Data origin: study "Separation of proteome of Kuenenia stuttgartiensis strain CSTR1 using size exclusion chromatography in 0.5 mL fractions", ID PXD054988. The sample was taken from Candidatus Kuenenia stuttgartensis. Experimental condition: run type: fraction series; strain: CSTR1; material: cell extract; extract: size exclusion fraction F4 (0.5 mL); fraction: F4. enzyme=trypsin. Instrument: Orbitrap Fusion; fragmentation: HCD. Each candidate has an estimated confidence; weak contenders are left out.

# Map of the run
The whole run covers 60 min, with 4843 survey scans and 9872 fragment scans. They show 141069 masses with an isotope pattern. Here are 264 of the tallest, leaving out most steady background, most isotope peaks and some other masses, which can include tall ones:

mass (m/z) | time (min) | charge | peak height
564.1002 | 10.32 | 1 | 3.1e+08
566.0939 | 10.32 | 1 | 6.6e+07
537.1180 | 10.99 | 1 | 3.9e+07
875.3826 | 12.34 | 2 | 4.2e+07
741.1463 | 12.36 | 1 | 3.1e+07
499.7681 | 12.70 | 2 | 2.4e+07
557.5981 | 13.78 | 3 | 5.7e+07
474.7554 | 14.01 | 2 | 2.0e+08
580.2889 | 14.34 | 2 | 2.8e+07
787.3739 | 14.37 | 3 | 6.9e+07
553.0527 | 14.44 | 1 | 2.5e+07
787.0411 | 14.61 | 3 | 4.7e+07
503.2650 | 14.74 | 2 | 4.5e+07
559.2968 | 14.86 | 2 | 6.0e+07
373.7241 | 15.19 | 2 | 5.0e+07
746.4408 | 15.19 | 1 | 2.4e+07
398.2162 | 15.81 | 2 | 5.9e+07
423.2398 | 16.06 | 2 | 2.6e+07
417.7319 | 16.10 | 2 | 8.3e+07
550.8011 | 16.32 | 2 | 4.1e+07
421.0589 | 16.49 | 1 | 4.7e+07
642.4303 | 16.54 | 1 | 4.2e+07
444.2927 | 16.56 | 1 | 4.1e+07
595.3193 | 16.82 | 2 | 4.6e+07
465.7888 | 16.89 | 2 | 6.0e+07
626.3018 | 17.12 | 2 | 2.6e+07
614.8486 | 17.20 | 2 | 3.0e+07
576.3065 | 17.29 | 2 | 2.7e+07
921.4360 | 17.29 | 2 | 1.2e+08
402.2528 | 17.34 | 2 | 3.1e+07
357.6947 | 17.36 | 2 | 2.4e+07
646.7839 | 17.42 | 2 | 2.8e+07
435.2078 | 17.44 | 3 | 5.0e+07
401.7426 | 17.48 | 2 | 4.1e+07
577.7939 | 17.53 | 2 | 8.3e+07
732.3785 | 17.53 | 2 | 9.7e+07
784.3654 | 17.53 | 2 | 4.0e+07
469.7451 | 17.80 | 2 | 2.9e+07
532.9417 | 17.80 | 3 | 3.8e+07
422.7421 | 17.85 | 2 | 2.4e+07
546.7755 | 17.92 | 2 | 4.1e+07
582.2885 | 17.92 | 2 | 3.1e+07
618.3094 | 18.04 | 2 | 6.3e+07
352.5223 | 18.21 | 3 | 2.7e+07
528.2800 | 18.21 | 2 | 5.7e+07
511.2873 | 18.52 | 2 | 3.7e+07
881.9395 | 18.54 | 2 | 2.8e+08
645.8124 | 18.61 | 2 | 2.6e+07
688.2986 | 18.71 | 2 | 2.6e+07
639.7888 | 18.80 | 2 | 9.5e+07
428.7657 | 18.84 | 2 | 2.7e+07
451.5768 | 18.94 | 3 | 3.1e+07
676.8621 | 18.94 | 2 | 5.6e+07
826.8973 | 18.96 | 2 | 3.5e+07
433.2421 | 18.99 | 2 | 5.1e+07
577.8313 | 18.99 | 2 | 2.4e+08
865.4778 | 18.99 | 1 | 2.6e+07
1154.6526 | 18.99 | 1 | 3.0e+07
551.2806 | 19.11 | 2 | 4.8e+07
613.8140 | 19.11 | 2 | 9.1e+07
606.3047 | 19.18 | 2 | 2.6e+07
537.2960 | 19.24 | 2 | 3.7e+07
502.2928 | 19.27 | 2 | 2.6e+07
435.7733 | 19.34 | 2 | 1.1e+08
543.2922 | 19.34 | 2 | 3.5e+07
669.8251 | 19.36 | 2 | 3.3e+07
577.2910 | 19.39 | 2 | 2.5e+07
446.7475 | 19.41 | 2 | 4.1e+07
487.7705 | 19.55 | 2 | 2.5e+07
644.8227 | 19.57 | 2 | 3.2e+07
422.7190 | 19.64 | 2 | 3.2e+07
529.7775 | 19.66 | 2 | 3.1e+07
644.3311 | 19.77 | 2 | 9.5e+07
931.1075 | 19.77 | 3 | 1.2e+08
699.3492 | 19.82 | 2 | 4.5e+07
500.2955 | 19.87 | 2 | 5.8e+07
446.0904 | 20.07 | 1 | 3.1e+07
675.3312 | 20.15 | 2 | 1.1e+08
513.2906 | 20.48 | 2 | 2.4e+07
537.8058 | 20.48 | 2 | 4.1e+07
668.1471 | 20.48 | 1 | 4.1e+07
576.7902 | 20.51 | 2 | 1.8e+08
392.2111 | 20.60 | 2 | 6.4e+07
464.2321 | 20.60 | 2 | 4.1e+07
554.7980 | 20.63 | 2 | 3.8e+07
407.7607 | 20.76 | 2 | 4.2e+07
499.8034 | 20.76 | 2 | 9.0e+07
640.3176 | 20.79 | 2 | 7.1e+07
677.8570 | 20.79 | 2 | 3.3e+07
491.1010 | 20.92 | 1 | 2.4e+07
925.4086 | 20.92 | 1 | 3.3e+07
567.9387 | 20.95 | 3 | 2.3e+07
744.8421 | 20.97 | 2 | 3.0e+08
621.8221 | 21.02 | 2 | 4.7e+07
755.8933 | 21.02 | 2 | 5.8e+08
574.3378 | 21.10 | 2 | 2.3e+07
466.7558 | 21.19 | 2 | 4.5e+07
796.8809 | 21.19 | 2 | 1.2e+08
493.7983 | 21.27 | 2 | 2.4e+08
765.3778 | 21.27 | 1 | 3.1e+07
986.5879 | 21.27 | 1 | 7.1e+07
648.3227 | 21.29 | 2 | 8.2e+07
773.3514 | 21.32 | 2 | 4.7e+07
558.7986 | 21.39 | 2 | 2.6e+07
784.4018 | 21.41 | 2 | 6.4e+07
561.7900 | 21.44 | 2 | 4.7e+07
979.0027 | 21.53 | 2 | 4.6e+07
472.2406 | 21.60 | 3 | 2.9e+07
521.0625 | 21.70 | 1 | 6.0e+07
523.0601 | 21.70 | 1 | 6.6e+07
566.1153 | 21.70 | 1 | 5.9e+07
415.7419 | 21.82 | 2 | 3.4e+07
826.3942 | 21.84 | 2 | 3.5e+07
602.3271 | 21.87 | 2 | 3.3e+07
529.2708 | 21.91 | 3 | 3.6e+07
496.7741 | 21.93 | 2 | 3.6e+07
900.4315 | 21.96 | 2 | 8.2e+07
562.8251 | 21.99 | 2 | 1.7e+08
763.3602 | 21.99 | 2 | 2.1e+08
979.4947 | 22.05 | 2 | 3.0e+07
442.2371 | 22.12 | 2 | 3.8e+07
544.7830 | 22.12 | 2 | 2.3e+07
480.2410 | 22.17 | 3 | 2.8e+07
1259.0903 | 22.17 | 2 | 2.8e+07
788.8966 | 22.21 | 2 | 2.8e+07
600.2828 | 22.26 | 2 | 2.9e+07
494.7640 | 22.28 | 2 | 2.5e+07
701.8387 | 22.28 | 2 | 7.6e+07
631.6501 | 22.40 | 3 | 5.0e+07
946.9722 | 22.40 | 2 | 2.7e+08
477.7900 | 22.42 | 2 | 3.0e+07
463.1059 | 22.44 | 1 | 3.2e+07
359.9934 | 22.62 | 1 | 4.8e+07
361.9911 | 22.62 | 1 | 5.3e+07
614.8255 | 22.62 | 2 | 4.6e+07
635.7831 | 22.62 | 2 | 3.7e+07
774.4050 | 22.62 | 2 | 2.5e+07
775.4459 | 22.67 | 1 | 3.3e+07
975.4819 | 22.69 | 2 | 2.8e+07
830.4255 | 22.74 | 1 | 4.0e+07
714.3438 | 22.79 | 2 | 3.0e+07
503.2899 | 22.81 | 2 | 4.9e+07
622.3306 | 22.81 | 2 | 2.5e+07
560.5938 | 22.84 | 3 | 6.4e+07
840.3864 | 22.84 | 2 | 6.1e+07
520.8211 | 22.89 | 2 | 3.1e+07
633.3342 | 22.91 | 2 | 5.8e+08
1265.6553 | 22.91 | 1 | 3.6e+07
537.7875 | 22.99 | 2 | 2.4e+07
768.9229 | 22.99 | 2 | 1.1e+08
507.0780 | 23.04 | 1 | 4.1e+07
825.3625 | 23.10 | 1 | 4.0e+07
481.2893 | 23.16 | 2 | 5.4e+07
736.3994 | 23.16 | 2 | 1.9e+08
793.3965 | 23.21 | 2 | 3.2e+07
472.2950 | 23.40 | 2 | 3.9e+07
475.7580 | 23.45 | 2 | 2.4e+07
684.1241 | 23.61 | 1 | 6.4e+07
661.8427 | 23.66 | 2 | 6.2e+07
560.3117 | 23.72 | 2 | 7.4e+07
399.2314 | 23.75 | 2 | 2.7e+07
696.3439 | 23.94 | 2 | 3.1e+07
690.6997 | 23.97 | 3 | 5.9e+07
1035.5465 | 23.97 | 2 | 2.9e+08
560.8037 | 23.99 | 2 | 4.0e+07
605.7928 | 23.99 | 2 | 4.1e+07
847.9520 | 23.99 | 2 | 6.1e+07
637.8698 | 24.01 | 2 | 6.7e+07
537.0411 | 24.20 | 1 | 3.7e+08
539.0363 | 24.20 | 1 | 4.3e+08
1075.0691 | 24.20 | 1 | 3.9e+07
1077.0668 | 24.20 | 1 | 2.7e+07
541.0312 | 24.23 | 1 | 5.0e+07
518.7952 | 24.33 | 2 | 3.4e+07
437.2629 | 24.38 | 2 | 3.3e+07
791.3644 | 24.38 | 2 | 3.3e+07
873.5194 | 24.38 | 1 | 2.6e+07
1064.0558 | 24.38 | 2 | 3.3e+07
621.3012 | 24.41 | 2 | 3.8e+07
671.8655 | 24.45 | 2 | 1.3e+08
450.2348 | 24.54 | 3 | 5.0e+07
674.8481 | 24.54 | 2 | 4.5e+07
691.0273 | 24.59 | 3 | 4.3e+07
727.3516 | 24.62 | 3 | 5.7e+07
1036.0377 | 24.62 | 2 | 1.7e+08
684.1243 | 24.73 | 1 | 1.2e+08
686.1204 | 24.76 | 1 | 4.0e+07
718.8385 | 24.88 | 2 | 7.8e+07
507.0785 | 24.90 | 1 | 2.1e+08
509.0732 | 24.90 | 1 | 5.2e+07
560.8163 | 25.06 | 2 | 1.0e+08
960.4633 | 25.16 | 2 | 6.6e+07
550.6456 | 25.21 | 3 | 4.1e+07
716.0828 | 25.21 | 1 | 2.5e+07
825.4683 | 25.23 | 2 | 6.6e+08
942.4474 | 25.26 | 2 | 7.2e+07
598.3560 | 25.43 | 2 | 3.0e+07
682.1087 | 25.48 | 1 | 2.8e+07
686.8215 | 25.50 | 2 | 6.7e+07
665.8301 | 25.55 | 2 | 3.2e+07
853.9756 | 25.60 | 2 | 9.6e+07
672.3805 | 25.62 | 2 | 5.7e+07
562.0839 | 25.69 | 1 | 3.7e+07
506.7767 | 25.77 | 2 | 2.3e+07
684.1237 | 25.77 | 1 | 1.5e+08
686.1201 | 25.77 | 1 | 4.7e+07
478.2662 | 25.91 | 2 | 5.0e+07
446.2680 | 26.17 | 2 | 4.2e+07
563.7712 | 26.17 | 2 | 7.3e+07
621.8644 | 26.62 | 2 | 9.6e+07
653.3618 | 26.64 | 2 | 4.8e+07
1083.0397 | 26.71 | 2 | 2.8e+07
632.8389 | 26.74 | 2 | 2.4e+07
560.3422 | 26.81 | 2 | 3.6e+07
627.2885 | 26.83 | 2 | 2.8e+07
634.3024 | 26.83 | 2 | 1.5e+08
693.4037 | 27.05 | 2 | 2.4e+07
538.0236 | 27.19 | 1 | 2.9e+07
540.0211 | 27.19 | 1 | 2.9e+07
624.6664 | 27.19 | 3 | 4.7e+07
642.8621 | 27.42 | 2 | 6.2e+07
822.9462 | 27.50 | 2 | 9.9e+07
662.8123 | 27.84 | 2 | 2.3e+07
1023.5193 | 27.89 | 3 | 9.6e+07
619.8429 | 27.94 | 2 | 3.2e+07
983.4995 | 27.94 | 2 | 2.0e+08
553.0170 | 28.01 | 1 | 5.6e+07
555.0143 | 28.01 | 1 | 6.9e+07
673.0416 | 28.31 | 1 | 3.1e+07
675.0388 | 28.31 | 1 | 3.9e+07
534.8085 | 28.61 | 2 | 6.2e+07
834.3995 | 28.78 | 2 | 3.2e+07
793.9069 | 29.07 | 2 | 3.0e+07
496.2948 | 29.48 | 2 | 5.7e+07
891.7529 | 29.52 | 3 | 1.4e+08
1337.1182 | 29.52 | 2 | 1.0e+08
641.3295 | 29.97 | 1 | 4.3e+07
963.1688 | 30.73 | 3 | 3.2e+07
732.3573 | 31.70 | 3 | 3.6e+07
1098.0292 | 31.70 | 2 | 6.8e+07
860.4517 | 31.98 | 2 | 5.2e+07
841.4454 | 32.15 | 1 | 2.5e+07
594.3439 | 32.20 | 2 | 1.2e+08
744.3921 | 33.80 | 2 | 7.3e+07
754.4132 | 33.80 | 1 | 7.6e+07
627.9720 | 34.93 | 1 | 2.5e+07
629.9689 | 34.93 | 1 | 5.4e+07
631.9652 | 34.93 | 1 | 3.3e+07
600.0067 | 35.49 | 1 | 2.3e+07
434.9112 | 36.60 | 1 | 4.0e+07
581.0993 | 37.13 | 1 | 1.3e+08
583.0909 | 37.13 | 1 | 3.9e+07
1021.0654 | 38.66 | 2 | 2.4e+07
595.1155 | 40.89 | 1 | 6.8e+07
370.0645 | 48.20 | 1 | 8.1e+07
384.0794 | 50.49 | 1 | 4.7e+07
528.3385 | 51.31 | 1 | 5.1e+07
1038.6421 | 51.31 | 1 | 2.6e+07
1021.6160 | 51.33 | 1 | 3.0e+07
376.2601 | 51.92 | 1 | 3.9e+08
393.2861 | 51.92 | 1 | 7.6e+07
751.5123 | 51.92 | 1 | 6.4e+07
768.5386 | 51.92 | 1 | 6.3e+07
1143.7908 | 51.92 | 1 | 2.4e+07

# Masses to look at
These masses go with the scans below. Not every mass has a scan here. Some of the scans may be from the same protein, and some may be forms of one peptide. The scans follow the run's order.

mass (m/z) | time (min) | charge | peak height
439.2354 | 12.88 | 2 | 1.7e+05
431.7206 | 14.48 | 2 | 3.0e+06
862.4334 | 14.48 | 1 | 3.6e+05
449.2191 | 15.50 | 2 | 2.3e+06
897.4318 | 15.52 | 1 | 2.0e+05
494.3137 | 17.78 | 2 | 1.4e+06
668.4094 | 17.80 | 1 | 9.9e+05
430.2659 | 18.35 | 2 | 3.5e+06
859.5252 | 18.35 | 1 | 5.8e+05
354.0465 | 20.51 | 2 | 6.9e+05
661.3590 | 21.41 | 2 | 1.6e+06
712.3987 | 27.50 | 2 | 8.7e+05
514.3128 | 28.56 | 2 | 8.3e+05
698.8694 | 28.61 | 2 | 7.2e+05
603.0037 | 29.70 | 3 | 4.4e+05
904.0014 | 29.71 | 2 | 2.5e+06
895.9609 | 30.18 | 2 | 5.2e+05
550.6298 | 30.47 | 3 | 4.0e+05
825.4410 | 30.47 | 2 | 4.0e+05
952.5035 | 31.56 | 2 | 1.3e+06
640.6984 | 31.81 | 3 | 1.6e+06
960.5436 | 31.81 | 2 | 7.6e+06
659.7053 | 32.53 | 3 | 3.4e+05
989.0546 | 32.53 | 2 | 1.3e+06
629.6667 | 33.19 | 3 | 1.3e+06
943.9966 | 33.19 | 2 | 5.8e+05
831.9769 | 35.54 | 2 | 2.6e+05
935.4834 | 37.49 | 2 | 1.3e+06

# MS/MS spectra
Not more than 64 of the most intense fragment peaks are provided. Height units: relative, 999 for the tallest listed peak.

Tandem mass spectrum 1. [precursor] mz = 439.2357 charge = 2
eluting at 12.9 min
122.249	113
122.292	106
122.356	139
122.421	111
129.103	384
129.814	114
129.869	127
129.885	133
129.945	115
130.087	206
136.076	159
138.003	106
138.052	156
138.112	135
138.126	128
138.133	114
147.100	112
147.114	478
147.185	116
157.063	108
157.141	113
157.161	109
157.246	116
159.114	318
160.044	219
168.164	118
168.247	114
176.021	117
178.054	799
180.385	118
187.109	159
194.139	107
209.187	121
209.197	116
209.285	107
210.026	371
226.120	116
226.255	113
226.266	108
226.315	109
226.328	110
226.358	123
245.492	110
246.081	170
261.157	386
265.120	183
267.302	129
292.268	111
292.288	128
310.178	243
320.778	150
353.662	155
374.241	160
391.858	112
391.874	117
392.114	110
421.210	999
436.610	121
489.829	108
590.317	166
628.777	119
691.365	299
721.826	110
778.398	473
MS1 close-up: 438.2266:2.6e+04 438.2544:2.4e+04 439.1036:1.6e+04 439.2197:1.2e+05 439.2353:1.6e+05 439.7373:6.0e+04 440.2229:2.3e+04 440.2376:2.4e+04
Ranked matches:
  VSTSELNK (confidence 99%)
Protein: GTPase Der (engA, Q1PY55, Kuenenia stuttgartiensis)
Peak identities:
- 129.103: y1-H2O
- 130.087: y1-NH3
- 147.114: y1
- 159.114: a2
- 187.109: b2
- 261.157: y2
- 374.241: y3
- 590.317: y5
- 691.365: y6
- 778.398: y7

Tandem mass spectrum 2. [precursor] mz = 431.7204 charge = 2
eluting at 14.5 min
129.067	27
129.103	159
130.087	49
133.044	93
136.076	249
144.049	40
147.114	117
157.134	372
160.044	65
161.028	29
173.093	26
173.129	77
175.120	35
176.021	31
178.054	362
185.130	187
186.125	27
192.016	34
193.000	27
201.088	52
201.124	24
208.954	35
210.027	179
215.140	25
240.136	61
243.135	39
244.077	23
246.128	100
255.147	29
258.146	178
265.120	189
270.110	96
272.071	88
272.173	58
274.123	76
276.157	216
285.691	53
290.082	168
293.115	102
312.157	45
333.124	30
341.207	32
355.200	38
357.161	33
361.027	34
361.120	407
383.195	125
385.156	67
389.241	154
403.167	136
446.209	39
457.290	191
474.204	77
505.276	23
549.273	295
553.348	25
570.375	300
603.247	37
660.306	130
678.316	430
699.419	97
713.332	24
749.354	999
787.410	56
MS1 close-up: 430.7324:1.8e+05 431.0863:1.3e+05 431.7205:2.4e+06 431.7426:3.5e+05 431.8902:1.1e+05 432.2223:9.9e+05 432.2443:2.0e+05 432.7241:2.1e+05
Ranked matches:
  IAEC(cam)IEK (confidence 99%)
Protein: Putative ABC-type transport system (ATPase component) (KsCSTR_20420, Q1Q2T1, Kuenenia stuttgartiensis)
Peak identities:
- 129.103: y1-H2O
- 130.087: y1-NH3
- 133.044: C(cam) immonium
- 147.114: y1
- 157.134: a2
- 173.093: internal AE-CO
- 185.130: b2
- 201.088: internal AE
- 215.140: internal IE-CO
- 243.135: internal IE
- 246.128: internal C(cam)I-CO
- 258.146: y2-H2O
- 272.071: internal EC(cam)-H2O
- 274.123: internal C(cam)I
- 276.157: y2
- 290.082: internal EC(cam)
- 361.120: internal AEC(cam)
- 385.156: internal EC(cam)I-H2O
- 389.241: y3
- 403.167: internal EC(cam)I
- 446.209: a4
- 474.204: b4
- 549.273: y4
- 660.306: y5-H2O
- 678.316: y5
- 749.354: y6

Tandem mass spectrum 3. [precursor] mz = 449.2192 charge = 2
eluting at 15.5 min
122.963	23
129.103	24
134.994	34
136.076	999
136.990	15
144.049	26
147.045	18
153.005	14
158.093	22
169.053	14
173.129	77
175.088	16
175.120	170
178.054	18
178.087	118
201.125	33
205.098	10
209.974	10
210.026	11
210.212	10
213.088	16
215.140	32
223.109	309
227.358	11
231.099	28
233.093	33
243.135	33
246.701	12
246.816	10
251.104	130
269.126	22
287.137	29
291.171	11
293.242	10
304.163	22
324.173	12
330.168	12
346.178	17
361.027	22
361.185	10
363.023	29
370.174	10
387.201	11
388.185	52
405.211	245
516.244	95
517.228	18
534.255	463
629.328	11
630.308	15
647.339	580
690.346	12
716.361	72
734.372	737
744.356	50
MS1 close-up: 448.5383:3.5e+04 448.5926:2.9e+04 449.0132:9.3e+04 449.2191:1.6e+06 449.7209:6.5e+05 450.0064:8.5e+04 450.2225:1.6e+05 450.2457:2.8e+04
Ranked matches:
  YSIETER (confidence 99%)
Protein: Putative ABC-type transport system (ATPase component) (KsCSTR_20420, Q1Q2T1, Kuenenia stuttgartiensis)
Peak identities:
- 136.076: Y immonium
- 158.093: y1-NH3
- 173.129: internal SI-CO
- 175.120: y1
- 201.125: internal SI
- 213.088: internal ET-H2O
- 215.140: internal IE-CO
- 223.109: a2
- 231.099: internal ET
- 233.093: b2-H2O
- 243.135: internal IE
- 251.104: b2
- 287.137: y2-NH3
- 304.163: y2
- 324.173: y5++
- 330.168: internal SIE
- 346.178: b3-H2O
- 387.201: y3-H2O
- 388.185: y3-NH3
- 405.211: y3
- 516.244: y4-H2O
- 517.228: y4-NH3
- 534.255: y4
- 629.328: y5-H2O
- 630.308: y5-NH3
- 647.339: y5
- 716.361: y6-H2O
- 734.372: y6

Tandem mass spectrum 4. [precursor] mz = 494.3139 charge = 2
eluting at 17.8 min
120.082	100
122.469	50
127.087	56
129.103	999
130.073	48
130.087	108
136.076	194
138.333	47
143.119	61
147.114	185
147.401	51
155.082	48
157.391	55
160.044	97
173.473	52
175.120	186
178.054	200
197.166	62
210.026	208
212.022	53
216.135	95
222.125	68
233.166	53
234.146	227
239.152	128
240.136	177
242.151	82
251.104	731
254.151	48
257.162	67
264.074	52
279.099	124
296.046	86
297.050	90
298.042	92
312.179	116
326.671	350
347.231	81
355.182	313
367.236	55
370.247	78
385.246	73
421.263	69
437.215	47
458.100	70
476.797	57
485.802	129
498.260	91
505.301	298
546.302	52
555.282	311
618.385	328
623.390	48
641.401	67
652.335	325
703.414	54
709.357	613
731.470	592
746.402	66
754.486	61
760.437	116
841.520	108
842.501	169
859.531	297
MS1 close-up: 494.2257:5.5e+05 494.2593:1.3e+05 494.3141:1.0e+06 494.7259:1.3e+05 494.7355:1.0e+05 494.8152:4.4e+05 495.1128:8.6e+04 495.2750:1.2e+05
Ranked matches:
  KQIIGTLSK (confidence 99%)
Protein: Putative ABC-type transport system (ATPase component) (KsCSTR_20420, Q1Q2T1, Kuenenia stuttgartiensis)
Peak identities:
- 129.103: y1-H2O
- 130.087: y1-NH3
- 147.114: y1
- 216.135: y2-H2O
- 233.166: b4-H2O++
- 234.146: y2
- 239.152: b2-H2O
- 240.136: b2-NH3
- 257.162: b2
- 347.231: y3
- 370.247: b3
- 385.246: internal IIGT
- 421.263: b8++
- 485.802: parent-NH3++
- 505.301: y5
- 618.385: y6
- 623.390: b6-H2O
- 641.401: b6
- 731.470: y7
- 754.486: b7
- 841.520: b8
- 842.501: y8-NH3
- 859.531: y8

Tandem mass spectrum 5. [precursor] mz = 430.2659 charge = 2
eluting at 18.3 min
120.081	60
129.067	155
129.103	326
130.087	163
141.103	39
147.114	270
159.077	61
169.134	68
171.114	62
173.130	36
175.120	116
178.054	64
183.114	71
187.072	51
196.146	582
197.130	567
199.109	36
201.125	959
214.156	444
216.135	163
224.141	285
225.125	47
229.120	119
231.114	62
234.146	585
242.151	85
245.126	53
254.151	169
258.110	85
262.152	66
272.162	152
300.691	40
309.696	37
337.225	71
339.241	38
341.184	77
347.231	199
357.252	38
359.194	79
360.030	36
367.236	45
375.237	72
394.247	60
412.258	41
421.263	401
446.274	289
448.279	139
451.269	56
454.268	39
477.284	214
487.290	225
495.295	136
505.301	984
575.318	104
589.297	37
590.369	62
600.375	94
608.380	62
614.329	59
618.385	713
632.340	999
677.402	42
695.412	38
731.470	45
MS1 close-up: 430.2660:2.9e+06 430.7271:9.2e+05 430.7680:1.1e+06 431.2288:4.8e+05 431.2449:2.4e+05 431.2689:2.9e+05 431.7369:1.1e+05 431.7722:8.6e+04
Compared with scan 4, the neutral mass is about 128.10 Da lighter. The peaks in common include that scan's y1, y2, y3, y5, y6 and y7. Shifted by that mass: scan 4's b3 to 242.151 (b2 here).
Ranked matches:
  QIIGTLSK (confidence 99%)
Protein: Putative ABC-type transport system (ATPase component) (KsCSTR_20420, Q1Q2T1, Kuenenia stuttgartiensis)
Peak identities:
- 129.103: y1-H2O
- 130.087: y1-NH3
- 147.114: y1
- 159.077: internal GT
- 171.114: internal IG
- 173.130: internal LS-CO
- 183.114: internal LS-H2O
- 201.125: internal LS
- 214.156: a2
- 216.135: y2-H2O
- 224.141: b2-H2O
- 225.125: b2-NH3
- 234.146: y2
- 242.151: b2
- 254.151: internal IGT-H2O
- 272.162: internal IGT
- 300.691: y6-H2O++
- 309.696: y6++
- 337.225: b3-H2O
- 347.231: y3
- 359.194: internal GTLS
- 394.247: b4-H2O
- 412.258: b4
- 421.263: parent-H2O++
- 448.279: y4
- 487.290: y5-H2O
- 495.295: b5-H2O
- 505.301: y5
- 600.375: y6-H2O
- 608.380: b6-H2O
- 618.385: y6
- 695.412: b7-H2O
- 731.470: y7

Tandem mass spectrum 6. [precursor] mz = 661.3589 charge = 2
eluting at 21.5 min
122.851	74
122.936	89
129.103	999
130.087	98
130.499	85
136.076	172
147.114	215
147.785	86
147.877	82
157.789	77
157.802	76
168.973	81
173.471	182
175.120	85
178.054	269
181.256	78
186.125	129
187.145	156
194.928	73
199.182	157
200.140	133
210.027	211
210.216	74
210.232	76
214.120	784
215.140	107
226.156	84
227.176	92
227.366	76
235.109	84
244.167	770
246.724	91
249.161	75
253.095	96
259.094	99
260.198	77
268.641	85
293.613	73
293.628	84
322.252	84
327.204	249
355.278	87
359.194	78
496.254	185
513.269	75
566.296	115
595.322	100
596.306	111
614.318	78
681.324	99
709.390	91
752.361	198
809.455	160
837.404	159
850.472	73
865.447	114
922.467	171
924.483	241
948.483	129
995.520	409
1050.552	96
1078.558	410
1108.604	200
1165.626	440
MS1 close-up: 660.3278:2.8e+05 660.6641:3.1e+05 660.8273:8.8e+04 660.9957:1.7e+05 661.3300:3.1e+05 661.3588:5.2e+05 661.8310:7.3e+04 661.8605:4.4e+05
Ranked matches:
  (cam)-VGLADTLVHDPK (confidence 85%)
Protein: Putative ABC-type transport system (ATPase component) (KsCSTR_20420, Q1Q2T1, Kuenenia stuttgartiensis)
Peak identities:
- 129.103: a1
- 130.087: y1-NH3
- 147.114: y1
- 186.125: a2
- 187.145: internal TL-CO
- 214.120: b2
- 215.140: internal TL
- 226.156: y2-H2O
- 244.167: y2
- 253.095: internal HD
- 327.204: b3
- 359.194: y3
- 496.254: y4
- 513.269: b5
- 595.322: y5
- 596.306: b6-H2O
- 614.318: b6
- 709.390: b7-H2O
- 809.455: y7
- 924.483: y8
- 995.520: y9
- 1078.558: b10
- 1108.604: y10
- 1165.626: y11

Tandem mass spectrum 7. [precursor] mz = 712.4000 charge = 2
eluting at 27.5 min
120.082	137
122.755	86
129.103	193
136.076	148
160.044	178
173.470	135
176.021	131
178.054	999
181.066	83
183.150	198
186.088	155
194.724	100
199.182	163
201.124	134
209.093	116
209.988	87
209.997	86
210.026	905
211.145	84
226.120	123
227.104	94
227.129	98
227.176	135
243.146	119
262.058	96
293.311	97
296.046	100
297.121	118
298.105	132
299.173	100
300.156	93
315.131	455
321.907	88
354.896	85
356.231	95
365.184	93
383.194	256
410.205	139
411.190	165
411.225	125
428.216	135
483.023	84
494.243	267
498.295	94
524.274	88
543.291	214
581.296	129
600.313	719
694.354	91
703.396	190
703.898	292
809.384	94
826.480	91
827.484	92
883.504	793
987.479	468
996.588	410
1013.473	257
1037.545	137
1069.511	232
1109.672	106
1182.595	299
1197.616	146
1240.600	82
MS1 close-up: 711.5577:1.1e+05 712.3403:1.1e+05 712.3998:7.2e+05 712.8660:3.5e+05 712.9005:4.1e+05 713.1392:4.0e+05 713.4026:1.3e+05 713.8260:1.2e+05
Ranked matches:
  QGEILGLLGPNGAGK (confidence 99%)
Protein: Putative ABC-type transport system (ATPase component) (KsCSTR_20420, Q1Q2T1, Kuenenia stuttgartiensis)
Peak identities:
- 129.103: y1-H2O
- 186.088: b2
- 297.121: b3-H2O
- 298.105: b3-NH3
- 300.156: internal GEI
- 315.131: b3
- 410.205: b4-H2O
- 411.190: b4-NH3
- 428.216: b4
- 524.274: b5-NH3
- 543.291: y6
- 581.296: b6-NH3
- 600.313: y7
- 703.396: parent-H2O++
- 703.898: parent-H2O++ isotope
- 826.480: y9
- 827.484: y9 isotope
- 883.504: y10
- 996.588: y11
- 1109.672: y12

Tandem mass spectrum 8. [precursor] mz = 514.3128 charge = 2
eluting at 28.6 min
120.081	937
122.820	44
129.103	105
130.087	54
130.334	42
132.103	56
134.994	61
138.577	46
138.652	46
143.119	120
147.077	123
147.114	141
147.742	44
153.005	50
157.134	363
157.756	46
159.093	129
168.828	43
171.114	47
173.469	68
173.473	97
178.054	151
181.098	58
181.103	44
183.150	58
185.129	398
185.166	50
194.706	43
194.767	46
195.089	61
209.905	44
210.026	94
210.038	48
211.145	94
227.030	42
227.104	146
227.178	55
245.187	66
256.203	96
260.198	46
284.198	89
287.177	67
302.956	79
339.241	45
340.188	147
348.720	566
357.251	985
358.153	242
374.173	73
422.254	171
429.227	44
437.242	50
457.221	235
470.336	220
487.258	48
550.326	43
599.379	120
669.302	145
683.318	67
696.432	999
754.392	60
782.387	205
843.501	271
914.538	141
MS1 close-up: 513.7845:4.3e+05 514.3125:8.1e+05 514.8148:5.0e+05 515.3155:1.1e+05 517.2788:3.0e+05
Ranked matches:
  LAFPEIPLK (confidence 99%)
Protein: GTPase Der (engA, Q1PY55, Kuenenia stuttgartiensis)
Peak identities:
- 120.081: F immonium
- 129.103: y1-H2O
- 130.087: y1-NH3
- 147.114: y1
- 157.134: a2
- 183.150: internal IP-CO
- 185.129: b2
- 211.145: internal IP
- 227.104: internal PE
- 260.198: y2
- 339.241: y3-H2O
- 340.188: internal PEI
- 348.720: y6++
- 357.251: y3
- 374.173: internal FPE
- 422.254: y7++
- 437.242: internal PEIP
- 470.336: y4
- 487.258: internal FPEI
- 550.326: internal PEIPL
- 599.379: y5
- 696.432: y6
- 843.501: y7
- 914.538: y8

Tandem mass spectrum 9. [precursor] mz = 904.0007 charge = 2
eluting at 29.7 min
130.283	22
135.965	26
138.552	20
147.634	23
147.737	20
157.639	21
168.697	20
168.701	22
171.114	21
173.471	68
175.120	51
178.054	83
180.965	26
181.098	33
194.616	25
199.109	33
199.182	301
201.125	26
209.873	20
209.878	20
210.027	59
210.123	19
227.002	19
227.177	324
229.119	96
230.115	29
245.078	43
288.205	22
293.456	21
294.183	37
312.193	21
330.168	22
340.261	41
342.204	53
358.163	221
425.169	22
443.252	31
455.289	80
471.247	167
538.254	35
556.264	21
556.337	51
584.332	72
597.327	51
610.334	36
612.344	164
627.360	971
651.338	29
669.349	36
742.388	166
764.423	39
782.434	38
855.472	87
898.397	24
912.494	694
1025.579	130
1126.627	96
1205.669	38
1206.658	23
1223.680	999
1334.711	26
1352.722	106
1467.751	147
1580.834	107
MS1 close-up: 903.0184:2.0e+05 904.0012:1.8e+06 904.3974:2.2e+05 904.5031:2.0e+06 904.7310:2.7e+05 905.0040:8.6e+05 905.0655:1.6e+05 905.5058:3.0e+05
Ranked matches:
  LILDEPTIGLDPNQIR (confidence 99%)
Protein: Putative ABC-type transport system (ATPase component) (KsCSTR_20420, Q1Q2T1, Kuenenia stuttgartiensis)
Peak identities:
- 171.114: internal IG
- 175.120: y1
- 181.098: internal PT-H2O
- 199.109: internal PT
- 199.182: a2
- 201.125: internal LD-CO
- 227.177: b2
- 229.119: internal LD
- 245.078: internal DE
- 288.205: y2
- 294.183: internal PTI-H2O
- 312.193: internal PTI
- 340.261: b3
- 342.204: internal ILD
- 358.163: internal LDE
- 455.289: b4
- 471.247: internal ILDE
- 556.337: a5
- 584.332: b5
- 597.327: internal PTIGLD
- 610.334: y5-NH3
- 612.344: y11++
- 627.360: y5
- 742.388: y6
- 764.423: b7-H2O
- 782.434: b7
- 855.472: y7
- 912.494: y8
- 1025.579: y9
- 1126.627: y10
- 1205.669: y11-H2O
- 1206.658: y11-NH3
- 1223.680: y11
- 1334.711: y12-H2O
- 1352.722: y12
- 1467.751: y13
- 1580.834: y14

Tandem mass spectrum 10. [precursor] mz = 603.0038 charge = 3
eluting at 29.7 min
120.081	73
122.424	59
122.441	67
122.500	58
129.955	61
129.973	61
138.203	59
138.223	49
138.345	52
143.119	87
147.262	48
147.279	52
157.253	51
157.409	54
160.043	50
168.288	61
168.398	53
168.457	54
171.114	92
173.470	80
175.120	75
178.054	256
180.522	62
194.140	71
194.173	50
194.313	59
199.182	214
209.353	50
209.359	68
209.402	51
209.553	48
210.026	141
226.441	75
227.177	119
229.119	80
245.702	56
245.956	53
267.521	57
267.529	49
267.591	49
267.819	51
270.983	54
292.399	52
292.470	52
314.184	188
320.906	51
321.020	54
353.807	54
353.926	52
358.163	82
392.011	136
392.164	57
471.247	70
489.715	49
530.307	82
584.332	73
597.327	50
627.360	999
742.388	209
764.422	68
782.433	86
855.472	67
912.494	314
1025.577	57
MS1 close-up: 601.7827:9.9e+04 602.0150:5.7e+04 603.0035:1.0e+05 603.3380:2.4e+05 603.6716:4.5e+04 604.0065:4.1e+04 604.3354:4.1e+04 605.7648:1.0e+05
The same neutral mass as scan 9, at another charge and at about the same time. The peaks in common include that scan's b5, b7, y1, y5, y6, y7, y8 and y9.
Ranked matches:
  LILDEPTIGLDPNQIR (confidence 99%)
Protein: Putative ABC-type transport system (ATPase component) (KsCSTR_20420, Q1Q2T1, Kuenenia stuttgartiensis)
Peak identities:
- 143.119: internal IG-CO
- 171.114: internal IG
- 175.120: y1
- 199.182: a2
- 227.177: b2
- 229.119: internal LD
- 314.184: y5++
- 358.163: internal LDE
- 471.247: internal ILDE
- 530.307: y4
- 584.332: b5
- 597.327: parent-NH3+++
- 627.360: y5
- 742.388: y6
- 764.422: b7-H2O
- 782.433: b7
- 855.472: y7
- 912.494: y8
- 1025.577: y9

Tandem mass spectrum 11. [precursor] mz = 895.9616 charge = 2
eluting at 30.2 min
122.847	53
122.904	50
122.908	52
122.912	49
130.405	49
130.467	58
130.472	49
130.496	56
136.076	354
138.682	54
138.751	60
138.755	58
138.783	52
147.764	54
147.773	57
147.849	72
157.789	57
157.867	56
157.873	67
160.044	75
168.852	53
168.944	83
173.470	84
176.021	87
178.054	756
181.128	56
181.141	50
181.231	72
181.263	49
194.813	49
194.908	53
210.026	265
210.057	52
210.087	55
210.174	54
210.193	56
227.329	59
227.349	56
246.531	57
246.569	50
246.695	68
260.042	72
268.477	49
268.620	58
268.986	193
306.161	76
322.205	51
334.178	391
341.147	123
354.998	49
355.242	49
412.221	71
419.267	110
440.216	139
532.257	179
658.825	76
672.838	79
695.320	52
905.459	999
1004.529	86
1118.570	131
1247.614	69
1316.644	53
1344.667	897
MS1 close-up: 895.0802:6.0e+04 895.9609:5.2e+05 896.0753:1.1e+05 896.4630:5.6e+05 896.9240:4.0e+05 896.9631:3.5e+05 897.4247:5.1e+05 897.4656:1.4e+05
Ranked matches:
  IGYLPENVPLYPEMR (confidence 99%)
Protein: Putative ABC-type transport system (ATPase component) (KsCSTR_20420, Q1Q2T1, Kuenenia stuttgartiensis)
Peak identities:
- 136.076: Y immonium
- 306.161: y2
- 334.178: b3
- 341.147: internal PEN
- 440.216: internal PENV
- 532.257: y4
- 672.838: y11++
- 695.320: y5
- 905.459: y7
- 1004.529: y8
- 1118.570: y9
- 1247.614: y10
- 1344.667: y11

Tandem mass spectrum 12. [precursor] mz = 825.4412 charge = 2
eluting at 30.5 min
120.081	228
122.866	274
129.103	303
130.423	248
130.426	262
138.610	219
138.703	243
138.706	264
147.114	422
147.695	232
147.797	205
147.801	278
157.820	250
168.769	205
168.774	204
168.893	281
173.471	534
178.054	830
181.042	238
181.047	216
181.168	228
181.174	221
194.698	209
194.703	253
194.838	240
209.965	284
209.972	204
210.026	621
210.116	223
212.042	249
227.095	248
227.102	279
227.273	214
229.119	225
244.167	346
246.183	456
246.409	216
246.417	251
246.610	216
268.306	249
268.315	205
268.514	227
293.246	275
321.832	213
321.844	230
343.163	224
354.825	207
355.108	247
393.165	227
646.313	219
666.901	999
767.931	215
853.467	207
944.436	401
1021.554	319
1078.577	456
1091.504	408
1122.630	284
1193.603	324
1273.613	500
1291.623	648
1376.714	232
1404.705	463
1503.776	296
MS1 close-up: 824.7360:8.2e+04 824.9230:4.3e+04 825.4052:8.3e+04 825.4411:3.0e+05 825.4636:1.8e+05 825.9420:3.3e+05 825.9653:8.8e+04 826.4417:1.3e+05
Ranked matches:
  DSDIREEVFLSIVK (confidence 99%)
Protein: Putative ABC-type transport system (ATPase component) (KsCSTR_20420, Q1Q2T1, Kuenenia stuttgartiensis)
Peak identities:
- 120.081: F immonium
- 129.103: y1-H2O
- 147.114: y1
- 246.183: y2
- 646.313: b11++
- 666.901: y11++
- 767.931: y13++
- 944.436: b8
- 1091.504: b9
- 1273.613: b11-H2O
- 1291.623: b11
- 1376.714: a12
- 1404.705: b12
- 1503.776: b13

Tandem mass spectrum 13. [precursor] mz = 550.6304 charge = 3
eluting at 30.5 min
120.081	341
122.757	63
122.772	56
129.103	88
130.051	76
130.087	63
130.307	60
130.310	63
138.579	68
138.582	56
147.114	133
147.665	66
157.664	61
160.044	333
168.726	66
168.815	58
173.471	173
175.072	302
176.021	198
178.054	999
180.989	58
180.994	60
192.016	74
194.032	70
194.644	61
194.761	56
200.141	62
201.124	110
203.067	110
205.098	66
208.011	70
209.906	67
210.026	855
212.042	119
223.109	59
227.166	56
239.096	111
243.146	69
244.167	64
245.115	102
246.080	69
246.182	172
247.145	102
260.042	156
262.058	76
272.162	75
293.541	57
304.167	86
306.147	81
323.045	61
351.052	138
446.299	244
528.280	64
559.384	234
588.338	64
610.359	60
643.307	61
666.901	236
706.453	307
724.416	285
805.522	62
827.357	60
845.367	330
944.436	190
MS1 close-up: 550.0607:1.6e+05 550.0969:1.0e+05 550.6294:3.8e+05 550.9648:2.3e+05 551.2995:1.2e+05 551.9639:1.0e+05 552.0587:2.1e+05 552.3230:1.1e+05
Same neutral mass as scan 12, at another charge and at about the same time. The peaks in common include scan 12's b8, y1, y2 and y11++.
Ranked matches:
  DSDIREEVFLSIVK (confidence 99%)
Protein: Putative ABC-type transport system (ATPase component) (KsCSTR_20420, Q1Q2T1, Kuenenia stuttgartiensis)
Peak identities:
- 120.081: F immonium
- 129.103: y1-H2O
- 130.087: y1-NH3
- 147.114: y1
- 175.072: a2
- 203.067: b2
- 246.182: y2
- 446.299: y4
- 528.280: internal IREE
- 559.384: y5
- 610.359: y10++
- 666.901: y11++
- 706.453: y6
- 724.416: y12++
- 805.522: y7
- 827.357: b7-H2O
- 845.367: b7
- 944.436: b8

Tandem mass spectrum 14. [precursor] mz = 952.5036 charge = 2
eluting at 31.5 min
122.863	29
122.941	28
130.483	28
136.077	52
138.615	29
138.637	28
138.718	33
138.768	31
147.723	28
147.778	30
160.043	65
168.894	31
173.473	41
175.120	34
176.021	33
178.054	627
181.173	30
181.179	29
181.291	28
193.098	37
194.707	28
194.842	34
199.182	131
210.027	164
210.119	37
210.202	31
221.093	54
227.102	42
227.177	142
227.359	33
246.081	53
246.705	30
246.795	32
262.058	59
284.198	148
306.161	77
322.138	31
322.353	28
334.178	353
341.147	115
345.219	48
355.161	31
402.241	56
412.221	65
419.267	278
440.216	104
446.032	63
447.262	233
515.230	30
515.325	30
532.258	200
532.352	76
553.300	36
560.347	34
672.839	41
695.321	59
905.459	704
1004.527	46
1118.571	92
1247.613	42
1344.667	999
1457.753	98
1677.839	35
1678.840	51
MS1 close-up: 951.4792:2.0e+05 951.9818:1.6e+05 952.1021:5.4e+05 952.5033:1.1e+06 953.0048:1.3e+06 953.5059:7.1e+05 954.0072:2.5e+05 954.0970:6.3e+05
Compared with scan 11, the neutral mass is about 113.08 Da heavier. Recurring here: scan 11's y4, y5, y7, y8, y9, y10, y11 and y11++. Moved by the same mass: that scan's b3 to 447.262 (b4 here).
Ranked matches:
  LIGYLPENVPLYPEMR (confidence 99%)
Protein: Putative ABC-type transport system (ATPase component) (KsCSTR_20420, Q1Q2T1, Kuenenia stuttgartiensis)
Peak identities:
- 136.077: Y immonium
- 175.120: y1
- 193.098: internal GY-CO
- 199.182: a2
- 221.093: internal GY
- 227.102: internal PE
- 227.177: b2
- 284.198: b3
- 306.161: y2
- 334.178: internal IGY
- 341.147: internal PEN
- 419.267: a4
- 440.216: internal PENV
- 447.262: b4
- 515.230: y4-NH3
- 532.258: y4
- 532.352: a5
- 560.347: b5
- 672.839: y11++
- 695.321: y5
- 905.459: y7
- 1004.527: y8
- 1118.571: y9
- 1247.613: y10
- 1344.667: y11
- 1457.753: y12
- 1677.839: y14
- 1678.840: y14 isotope

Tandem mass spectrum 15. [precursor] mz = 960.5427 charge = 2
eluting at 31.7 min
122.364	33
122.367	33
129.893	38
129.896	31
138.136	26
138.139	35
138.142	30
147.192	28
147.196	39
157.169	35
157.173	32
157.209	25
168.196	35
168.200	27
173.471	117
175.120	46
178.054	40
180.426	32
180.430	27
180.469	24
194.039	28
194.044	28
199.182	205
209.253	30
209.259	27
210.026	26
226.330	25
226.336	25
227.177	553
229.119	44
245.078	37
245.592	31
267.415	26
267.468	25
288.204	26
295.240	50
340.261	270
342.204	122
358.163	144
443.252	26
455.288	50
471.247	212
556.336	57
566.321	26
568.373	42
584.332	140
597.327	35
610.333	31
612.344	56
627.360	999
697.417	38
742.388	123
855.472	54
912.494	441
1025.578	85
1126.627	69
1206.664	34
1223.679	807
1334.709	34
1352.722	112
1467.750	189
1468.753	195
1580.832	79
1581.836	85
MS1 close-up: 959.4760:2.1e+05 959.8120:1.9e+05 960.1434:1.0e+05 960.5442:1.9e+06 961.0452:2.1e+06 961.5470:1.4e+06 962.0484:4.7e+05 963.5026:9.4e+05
Relative to scan 10, this peptide measures about 113.08 Da heavier. Shared peaks include scan 10's b2, y1, y5, y6, y7, y8 and y9. Moved by the same mass: that scan's b5 to 697.417 (b6 here).
Ranked matches:
  ILILDEPTIGLDPNQIR (confidence 99%)
Protein: Putative ABC-type transport system (ATPase component) (KsCSTR_20420, Q1Q2T1, Kuenenia stuttgartiensis)
Peak identities:
- 175.120: y1
- 199.182: a2
- 227.177: b2
- 229.119: internal LD
- 245.078: internal DE
- 288.204: y2
- 340.261: b3
- 342.204: internal ILD
- 358.163: internal LDE
- 455.288: internal LILD
- 471.247: internal ILDE
- 568.373: b5
- 597.327: internal PTIGLD
- 610.333: y5-NH3
- 612.344: y11++
- 627.360: y5
- 697.417: b6
- 742.388: y6
- 855.472: y7
- 912.494: y8
- 1025.578: y9
- 1126.627: y10
- 1206.664: y11-NH3
- 1223.679: y11
- 1334.709: y12-H2O
- 1352.722: y12
- 1467.750: y13
- 1468.753: y13 isotope
- 1580.832: y14
- 1581.836: y14 isotope

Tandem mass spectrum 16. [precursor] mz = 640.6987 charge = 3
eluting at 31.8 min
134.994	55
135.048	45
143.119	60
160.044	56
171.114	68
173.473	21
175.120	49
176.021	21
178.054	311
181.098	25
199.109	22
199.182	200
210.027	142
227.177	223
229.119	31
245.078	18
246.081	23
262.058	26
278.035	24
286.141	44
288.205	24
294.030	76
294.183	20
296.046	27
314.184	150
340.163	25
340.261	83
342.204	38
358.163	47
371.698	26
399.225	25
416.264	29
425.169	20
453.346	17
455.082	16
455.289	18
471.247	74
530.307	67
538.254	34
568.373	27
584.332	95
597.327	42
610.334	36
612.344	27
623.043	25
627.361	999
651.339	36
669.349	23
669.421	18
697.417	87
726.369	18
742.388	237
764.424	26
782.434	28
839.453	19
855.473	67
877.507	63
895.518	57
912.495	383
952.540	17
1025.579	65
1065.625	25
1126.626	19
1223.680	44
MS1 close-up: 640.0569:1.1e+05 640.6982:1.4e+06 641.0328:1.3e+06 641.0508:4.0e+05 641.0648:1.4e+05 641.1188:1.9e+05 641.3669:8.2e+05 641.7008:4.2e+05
The same neutral mass as scan 15, at another charge and at about the same time. Shared peaks include that scan's y5, y6, y7, y8, y9, y10, y11 and y11++.
Ranked matches:
  ILILDEPTIGLDPNQIR (confidence 99%)
Protein: Putative ABC-type transport system (ATPase component) (KsCSTR_20420, Q1Q2T1, Kuenenia stuttgartiensis)
Peak identities:
- 143.119: internal IG-CO
- 171.114: internal IG
- 175.120: y1
- 181.098: internal PT-H2O
- 199.109: internal PT
- 199.182: a2
- 227.177: b2
- 229.119: internal LD
- 245.078: internal DE
- 286.141: internal GLD
- 288.205: y2
- 314.184: y5++
- 340.163: internal PNQ
- 340.261: b3
- 342.204: internal ILD
- 358.163: internal LDE
- 371.698: y6++
- 399.225: internal IGLD
- 416.264: y3
- 453.346: b4
- 455.289: internal LILD
- 471.247: internal ILDE
- 530.307: y4
- 568.373: b5
- 597.327: internal PTIGLD
- 610.334: y5-NH3
- 612.344: y11++
- 627.361: y5
- 669.421: a6
- 697.417: b6
- 742.388: y6
- 855.473: y7
- 877.507: b8-H2O
- 895.518: b8
- 912.495: y8
- 1025.579: y9
- 1065.625: b10
- 1126.626: y10
- 1223.680: y11

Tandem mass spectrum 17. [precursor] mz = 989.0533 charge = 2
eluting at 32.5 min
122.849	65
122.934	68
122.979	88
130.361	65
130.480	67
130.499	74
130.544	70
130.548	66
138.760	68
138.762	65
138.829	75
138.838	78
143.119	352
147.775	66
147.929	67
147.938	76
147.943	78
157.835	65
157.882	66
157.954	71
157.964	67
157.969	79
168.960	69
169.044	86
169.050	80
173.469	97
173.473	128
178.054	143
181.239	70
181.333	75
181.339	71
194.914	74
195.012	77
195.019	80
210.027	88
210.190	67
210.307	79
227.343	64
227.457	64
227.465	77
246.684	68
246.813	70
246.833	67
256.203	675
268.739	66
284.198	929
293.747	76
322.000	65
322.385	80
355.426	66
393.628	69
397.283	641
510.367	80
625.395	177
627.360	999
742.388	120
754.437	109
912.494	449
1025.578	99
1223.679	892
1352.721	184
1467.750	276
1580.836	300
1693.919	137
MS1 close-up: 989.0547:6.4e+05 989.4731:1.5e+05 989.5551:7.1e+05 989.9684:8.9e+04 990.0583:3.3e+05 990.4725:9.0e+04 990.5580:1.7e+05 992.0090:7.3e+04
Relative to scan 16, this peptide measures about 57.02 Da heavier. The peaks in common include scan 16's y5, y6, y8, y9 and y11. Moved by the same mass: scan 16's b2 to 284.198, b3 to 397.283, b4 to 510.367, b5 to 625.395, b6 to 754.437.
Ranked matches:
  (cam)-ILILDEPTIGLDPNQIR (confidence 70%)
Protein: Putative ABC-type transport system (ATPase component) (KsCSTR_20420, Q1Q2T1, Kuenenia stuttgartiensis), if the peptide is right
Peak identities:
- 143.119: a1
- 256.203: a2
- 284.198: b2
- 397.283: b3
- 510.367: b4
- 625.395: b5
- 627.360: y5
- 742.388: y6
- 754.437: b6
- 912.494: y8
- 1025.578: y9
- 1223.679: y11
- 1352.721: y12
- 1467.750: y13
- 1580.836: y14
- 1693.919: y15

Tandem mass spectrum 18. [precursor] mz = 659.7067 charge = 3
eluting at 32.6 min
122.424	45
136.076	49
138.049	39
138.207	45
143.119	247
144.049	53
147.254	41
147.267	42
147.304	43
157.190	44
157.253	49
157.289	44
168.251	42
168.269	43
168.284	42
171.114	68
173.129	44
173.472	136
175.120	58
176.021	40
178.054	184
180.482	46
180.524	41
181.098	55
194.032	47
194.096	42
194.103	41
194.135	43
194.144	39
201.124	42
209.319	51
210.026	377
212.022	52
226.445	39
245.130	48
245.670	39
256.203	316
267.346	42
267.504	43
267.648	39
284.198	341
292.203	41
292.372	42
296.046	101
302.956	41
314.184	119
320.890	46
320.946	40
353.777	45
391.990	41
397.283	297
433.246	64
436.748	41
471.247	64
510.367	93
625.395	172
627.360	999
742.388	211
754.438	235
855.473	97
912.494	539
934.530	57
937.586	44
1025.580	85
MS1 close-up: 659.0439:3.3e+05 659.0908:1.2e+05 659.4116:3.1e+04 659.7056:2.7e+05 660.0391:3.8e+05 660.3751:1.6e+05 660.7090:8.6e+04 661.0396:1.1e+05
Compared with scan 16, this peptide measures about 57.02 Da heavier. The peaks in common include scan 16's y1, y5, y5++, y6, y7, y8 and y9. Shifted by that mass: that scan's b2 to 284.198, b3 to 397.283, b4 to 510.367, b5 to 625.395, b6 to 754.438.
Ranked matches:
  (cam)-ILILDEPTIGLDPNQIR (confidence 90%)
Protein: Putative ABC-type transport system (ATPase component) (KsCSTR_20420, Q1Q2T1, Kuenenia stuttgartiensis)
Peak identities:
- 143.119: a1
- 171.114: b1
- 175.120: y1
- 256.203: a2
- 284.198: b2
- 314.184: y5++
- 397.283: b3
- 471.247: internal ILDE
- 510.367: b4
- 625.395: b5
- 627.360: y5
- 742.388: y6
- 754.438: b6
- 855.473: y7
- 912.494: y8
- 934.530: b8-H2O
- 1025.580: y9

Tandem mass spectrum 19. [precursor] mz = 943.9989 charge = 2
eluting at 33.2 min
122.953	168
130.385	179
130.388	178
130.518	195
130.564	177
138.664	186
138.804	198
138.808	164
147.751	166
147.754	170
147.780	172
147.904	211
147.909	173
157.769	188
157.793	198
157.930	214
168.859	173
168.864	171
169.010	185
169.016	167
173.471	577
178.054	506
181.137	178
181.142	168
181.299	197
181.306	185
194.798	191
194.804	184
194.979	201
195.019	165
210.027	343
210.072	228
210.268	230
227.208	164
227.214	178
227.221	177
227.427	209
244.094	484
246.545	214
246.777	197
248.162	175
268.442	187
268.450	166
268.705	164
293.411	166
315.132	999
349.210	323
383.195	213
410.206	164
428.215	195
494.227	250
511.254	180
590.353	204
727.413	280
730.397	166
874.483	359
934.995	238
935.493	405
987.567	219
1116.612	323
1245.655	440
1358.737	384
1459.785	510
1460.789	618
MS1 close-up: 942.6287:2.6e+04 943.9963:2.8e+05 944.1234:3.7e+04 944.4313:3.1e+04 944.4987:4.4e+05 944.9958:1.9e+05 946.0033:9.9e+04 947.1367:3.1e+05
Ranked matches:
  QDAITLEEIFHQITTK (confidence 99%)
Protein: Putative ABC-type transport system (ATPase component) (KsCSTR_20420, Q1Q2T1, Kuenenia stuttgartiensis)
Peak identities:
- 244.094: b2
- 248.162: y2
- 315.132: b3
- 349.210: y3
- 410.206: b4-H2O
- 428.215: b4
- 511.254: b5-H2O
- 590.353: y5
- 727.413: y6
- 730.397: y12++
- 874.483: y7
- 934.995: parent-H2O++
- 935.493: parent-NH3++
- 987.567: y8
- 1116.612: y9
- 1245.655: y10
- 1358.737: y11
- 1459.785: y12
- 1460.789: y12 isotope

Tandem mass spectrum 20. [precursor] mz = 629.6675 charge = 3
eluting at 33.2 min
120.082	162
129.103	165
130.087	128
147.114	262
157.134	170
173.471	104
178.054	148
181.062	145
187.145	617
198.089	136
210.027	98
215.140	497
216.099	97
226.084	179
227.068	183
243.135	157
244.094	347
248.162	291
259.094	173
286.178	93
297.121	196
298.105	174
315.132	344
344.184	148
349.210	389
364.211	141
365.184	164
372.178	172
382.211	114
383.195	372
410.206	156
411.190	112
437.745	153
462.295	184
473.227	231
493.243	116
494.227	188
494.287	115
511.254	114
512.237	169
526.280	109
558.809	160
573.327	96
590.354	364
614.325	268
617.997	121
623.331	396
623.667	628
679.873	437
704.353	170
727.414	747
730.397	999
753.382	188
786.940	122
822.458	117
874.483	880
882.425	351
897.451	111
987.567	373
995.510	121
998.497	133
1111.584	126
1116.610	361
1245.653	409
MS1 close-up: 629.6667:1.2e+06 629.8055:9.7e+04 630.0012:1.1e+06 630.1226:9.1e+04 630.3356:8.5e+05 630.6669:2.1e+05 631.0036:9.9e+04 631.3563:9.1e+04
Same neutral mass as scan 19, at another charge and at about the same time. Shared peaks include that scan's y3, y5, y6, y7, y8, y9, y10 and y12++.
Ranked matches:
  QDAITLEEIFHQITTK (confidence 99%)
Protein: Putative ABC-type transport system (ATPase component) (KsCSTR_20420, Q1Q2T1, Kuenenia stuttgartiensis)
Peak identities:
- 120.082: F immonium
- 129.103: y1-H2O
- 130.087: y1-NH3
- 147.114: y1
- 187.145: internal IT-CO
- 215.140: internal IT
- 216.099: a2
- 226.084: b2-H2O
- 227.068: b2-NH3
- 243.135: internal LE
- 244.094: b2
- 248.162: y2
- 259.094: internal EE
- 286.178: internal AIT
- 297.121: b3-H2O
- 298.105: b3-NH3
- 315.132: b3
- 344.184: internal TLE
- 349.210: y3
- 364.211: y6++
- 372.178: internal LEE
- 410.206: b4-H2O
- 411.190: b4-NH3
- 437.745: y7++
- 462.295: y4
- 473.227: internal TLEE
- 494.287: y8++
- 511.254: b5-H2O
- 512.237: b5-NH3
- 526.280: internal IFHQ
- 558.809: y9++
- 573.327: y5-NH3
- 590.354: y5
- 614.325: y10-H2O++
- 623.331: y10++
- 623.667: parent-H2O+++
- 679.873: y11++
- 704.353: b12-H2O++
- 727.414: y6
- 730.397: y12++
- 753.382: b7-H2O
- 786.940: y13++
- 822.458: y14++
- 874.483: y7
- 882.425: b8-H2O
- 987.567: y8
- 995.510: b9-H2O
- 1116.610: y9
- 1245.653: y10

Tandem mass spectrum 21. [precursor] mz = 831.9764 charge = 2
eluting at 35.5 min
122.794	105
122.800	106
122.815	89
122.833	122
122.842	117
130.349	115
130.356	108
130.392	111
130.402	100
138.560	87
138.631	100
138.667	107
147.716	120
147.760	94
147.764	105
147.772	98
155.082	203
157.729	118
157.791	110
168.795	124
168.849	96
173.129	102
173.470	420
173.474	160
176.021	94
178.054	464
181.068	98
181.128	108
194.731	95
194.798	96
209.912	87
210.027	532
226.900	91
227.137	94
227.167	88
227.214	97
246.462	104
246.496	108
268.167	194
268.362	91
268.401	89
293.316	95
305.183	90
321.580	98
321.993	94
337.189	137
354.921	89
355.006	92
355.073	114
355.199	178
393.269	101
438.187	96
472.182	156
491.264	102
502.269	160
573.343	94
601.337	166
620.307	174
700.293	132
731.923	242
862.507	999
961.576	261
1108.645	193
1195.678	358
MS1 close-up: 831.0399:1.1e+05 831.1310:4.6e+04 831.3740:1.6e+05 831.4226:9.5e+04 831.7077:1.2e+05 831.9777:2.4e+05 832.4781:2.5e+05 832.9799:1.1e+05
Ranked matches:
  SLPGLSFVPISFISAK (confidence 90%)
Protein: GTPase Der (engA, Q1PY55, Kuenenia stuttgartiensis)
Peak identities:
- 173.129: a2
- 268.167: internal LPG
- 305.183: y3
- 337.189: b4-H2O
- 355.199: b4
- 502.269: internal PGLSF
- 601.337: internal PGLSFV
- 731.923: y14++
- 862.507: y8
- 961.576: y9
- 1108.645: y10
- 1195.678: y11

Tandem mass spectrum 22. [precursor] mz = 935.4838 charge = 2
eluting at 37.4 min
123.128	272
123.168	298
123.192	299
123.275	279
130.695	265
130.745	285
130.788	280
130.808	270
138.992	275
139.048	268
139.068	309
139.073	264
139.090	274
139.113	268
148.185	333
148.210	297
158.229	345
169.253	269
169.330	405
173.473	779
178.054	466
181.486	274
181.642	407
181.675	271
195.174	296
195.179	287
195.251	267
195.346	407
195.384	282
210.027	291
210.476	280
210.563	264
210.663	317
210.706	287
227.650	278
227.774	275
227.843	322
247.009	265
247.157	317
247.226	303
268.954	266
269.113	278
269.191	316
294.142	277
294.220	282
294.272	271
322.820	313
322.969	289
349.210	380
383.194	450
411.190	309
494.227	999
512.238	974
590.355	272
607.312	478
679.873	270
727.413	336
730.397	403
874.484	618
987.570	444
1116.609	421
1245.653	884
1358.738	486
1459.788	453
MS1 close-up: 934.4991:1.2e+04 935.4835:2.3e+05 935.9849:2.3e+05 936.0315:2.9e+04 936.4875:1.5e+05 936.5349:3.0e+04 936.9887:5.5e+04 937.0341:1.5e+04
Relative to scan 20, this peptide measures about 17.03 Da lighter. Shared peaks include scan 20's y5, y6, y7, y8, y9, y10, y11++ and y12++.
Ranked matches:
  (pyro)-QDAITLEEIFHQITTK (confidence 99%)
Protein: Putative ABC-type transport system (ATPase component) (KsCSTR_20420, Q1Q2T1, Kuenenia stuttgartiensis)
Peak identities:
- 349.210: y3
- 383.194: a4
- 411.190: b4
- 494.227: b5-H2O
- 512.238: b5
- 590.355: y5
- 607.312: b6-H2O
- 679.873: y11++
- 727.413: y6
- 730.397: y12++
- 874.484: y7
- 987.570: y8
- 1116.609: y9
- 1245.653: y10
- 1358.738: y11
- 1459.788: y12

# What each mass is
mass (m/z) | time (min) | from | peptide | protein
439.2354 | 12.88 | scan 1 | VSTSELNK | engA
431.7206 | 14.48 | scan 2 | IAEC(cam)IEK | Putative ABC-type transport system (ATPase component) (Q1Q2T1)
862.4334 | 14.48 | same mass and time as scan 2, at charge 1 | IAEC(cam)IEK | Putative ABC-type transport system (ATPase component) (Q1Q2T1)
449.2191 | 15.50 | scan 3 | YSIETER | Putative ABC-type transport system (ATPase component) (Q1Q2T1)
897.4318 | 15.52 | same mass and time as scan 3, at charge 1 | YSIETER | Putative ABC-type transport system (ATPase component) (Q1Q2T1)
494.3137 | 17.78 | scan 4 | KQIIGTLSK | Putative ABC-type transport system (ATPase component) (Q1Q2T1)
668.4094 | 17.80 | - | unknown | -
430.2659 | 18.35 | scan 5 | QIIGTLSK | Putative ABC-type transport system (ATPase component) (Q1Q2T1)
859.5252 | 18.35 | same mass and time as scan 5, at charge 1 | QIIGTLSK | Putative ABC-type transport system (ATPase component) (Q1Q2T1)
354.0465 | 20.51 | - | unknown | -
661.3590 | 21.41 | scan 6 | (cam)-VGLADTLVHDPK | Putative ABC-type transport system (ATPase component) (Q1Q2T1)
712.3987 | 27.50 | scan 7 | QGEILGLLGPNGAGK | Putative ABC-type transport system (ATPase component) (Q1Q2T1)
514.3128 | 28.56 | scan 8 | LAFPEIPLK | engA
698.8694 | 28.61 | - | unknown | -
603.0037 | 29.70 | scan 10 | LILDEPTIGLDPNQIR | Putative ABC-type transport system (ATPase component) (Q1Q2T1)
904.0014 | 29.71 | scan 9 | LILDEPTIGLDPNQIR | Putative ABC-type transport system (ATPase component) (Q1Q2T1)
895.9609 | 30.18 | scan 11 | IGYLPENVPLYPEMR | Putative ABC-type transport system (ATPase component) (Q1Q2T1)
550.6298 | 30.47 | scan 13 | DSDIREEVFLSIVK | Putative ABC-type transport system (ATPase component) (Q1Q2T1)
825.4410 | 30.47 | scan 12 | DSDIREEVFLSIVK | Putative ABC-type transport system (ATPase component) (Q1Q2T1)
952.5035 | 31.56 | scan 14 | LIGYLPENVPLYPEMR | Putative ABC-type transport system (ATPase component) (Q1Q2T1)
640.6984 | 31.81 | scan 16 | ILILDEPTIGLDPNQIR | Putative ABC-type transport system (ATPase component) (Q1Q2T1)
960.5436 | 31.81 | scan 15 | ILILDEPTIGLDPNQIR | Putative ABC-type transport system (ATPase component) (Q1Q2T1)
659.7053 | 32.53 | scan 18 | (cam)-ILILDEPTIGLDPNQIR | Putative ABC-type transport system (ATPase component) (Q1Q2T1)
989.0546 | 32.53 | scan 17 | (cam)-ILILDEPTIGLDPNQIR (uncertain) | Putative ABC-type transport system (ATPase component) (Q1Q2T1), if the peptide is right
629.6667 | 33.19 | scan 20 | QDAITLEEIFHQITTK | Putative ABC-type transport system (ATPase component) (Q1Q2T1)
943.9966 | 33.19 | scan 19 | QDAITLEEIFHQITTK | Putative ABC-type transport system (ATPase component) (Q1Q2T1)
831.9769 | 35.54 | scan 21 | SLPGLSFVPISFISAK | engA
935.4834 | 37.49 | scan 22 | (pyro)-QDAITLEEIFHQITTK | Putative ABC-type transport system (ATPase component) (Q1Q2T1)

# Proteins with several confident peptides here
- Scans 1, 8 and 21: 3 peptides of GTPase Der (engA, Q1PY55, Kuenenia stuttgartiensis). These scans cover residues 317-332, 355-362 and 422-430 of its 446 residues.
- Scans 2, 3, 4, 5, 6, 7, 9, 10, 11, 12, 13, 14, 15, 16, 18, 19, 20 and 22: 12 peptides of Putative ABC-type transport system (ATPase component) (KsCSTR_20420, Q1Q2T1, Kuenenia stuttgartiensis). These scans cover residues 26-40, 75-90, 113-119, 127-135, 141-169, 263-283 and 293-308 of its 314 residues. Scan 17 may belong here too.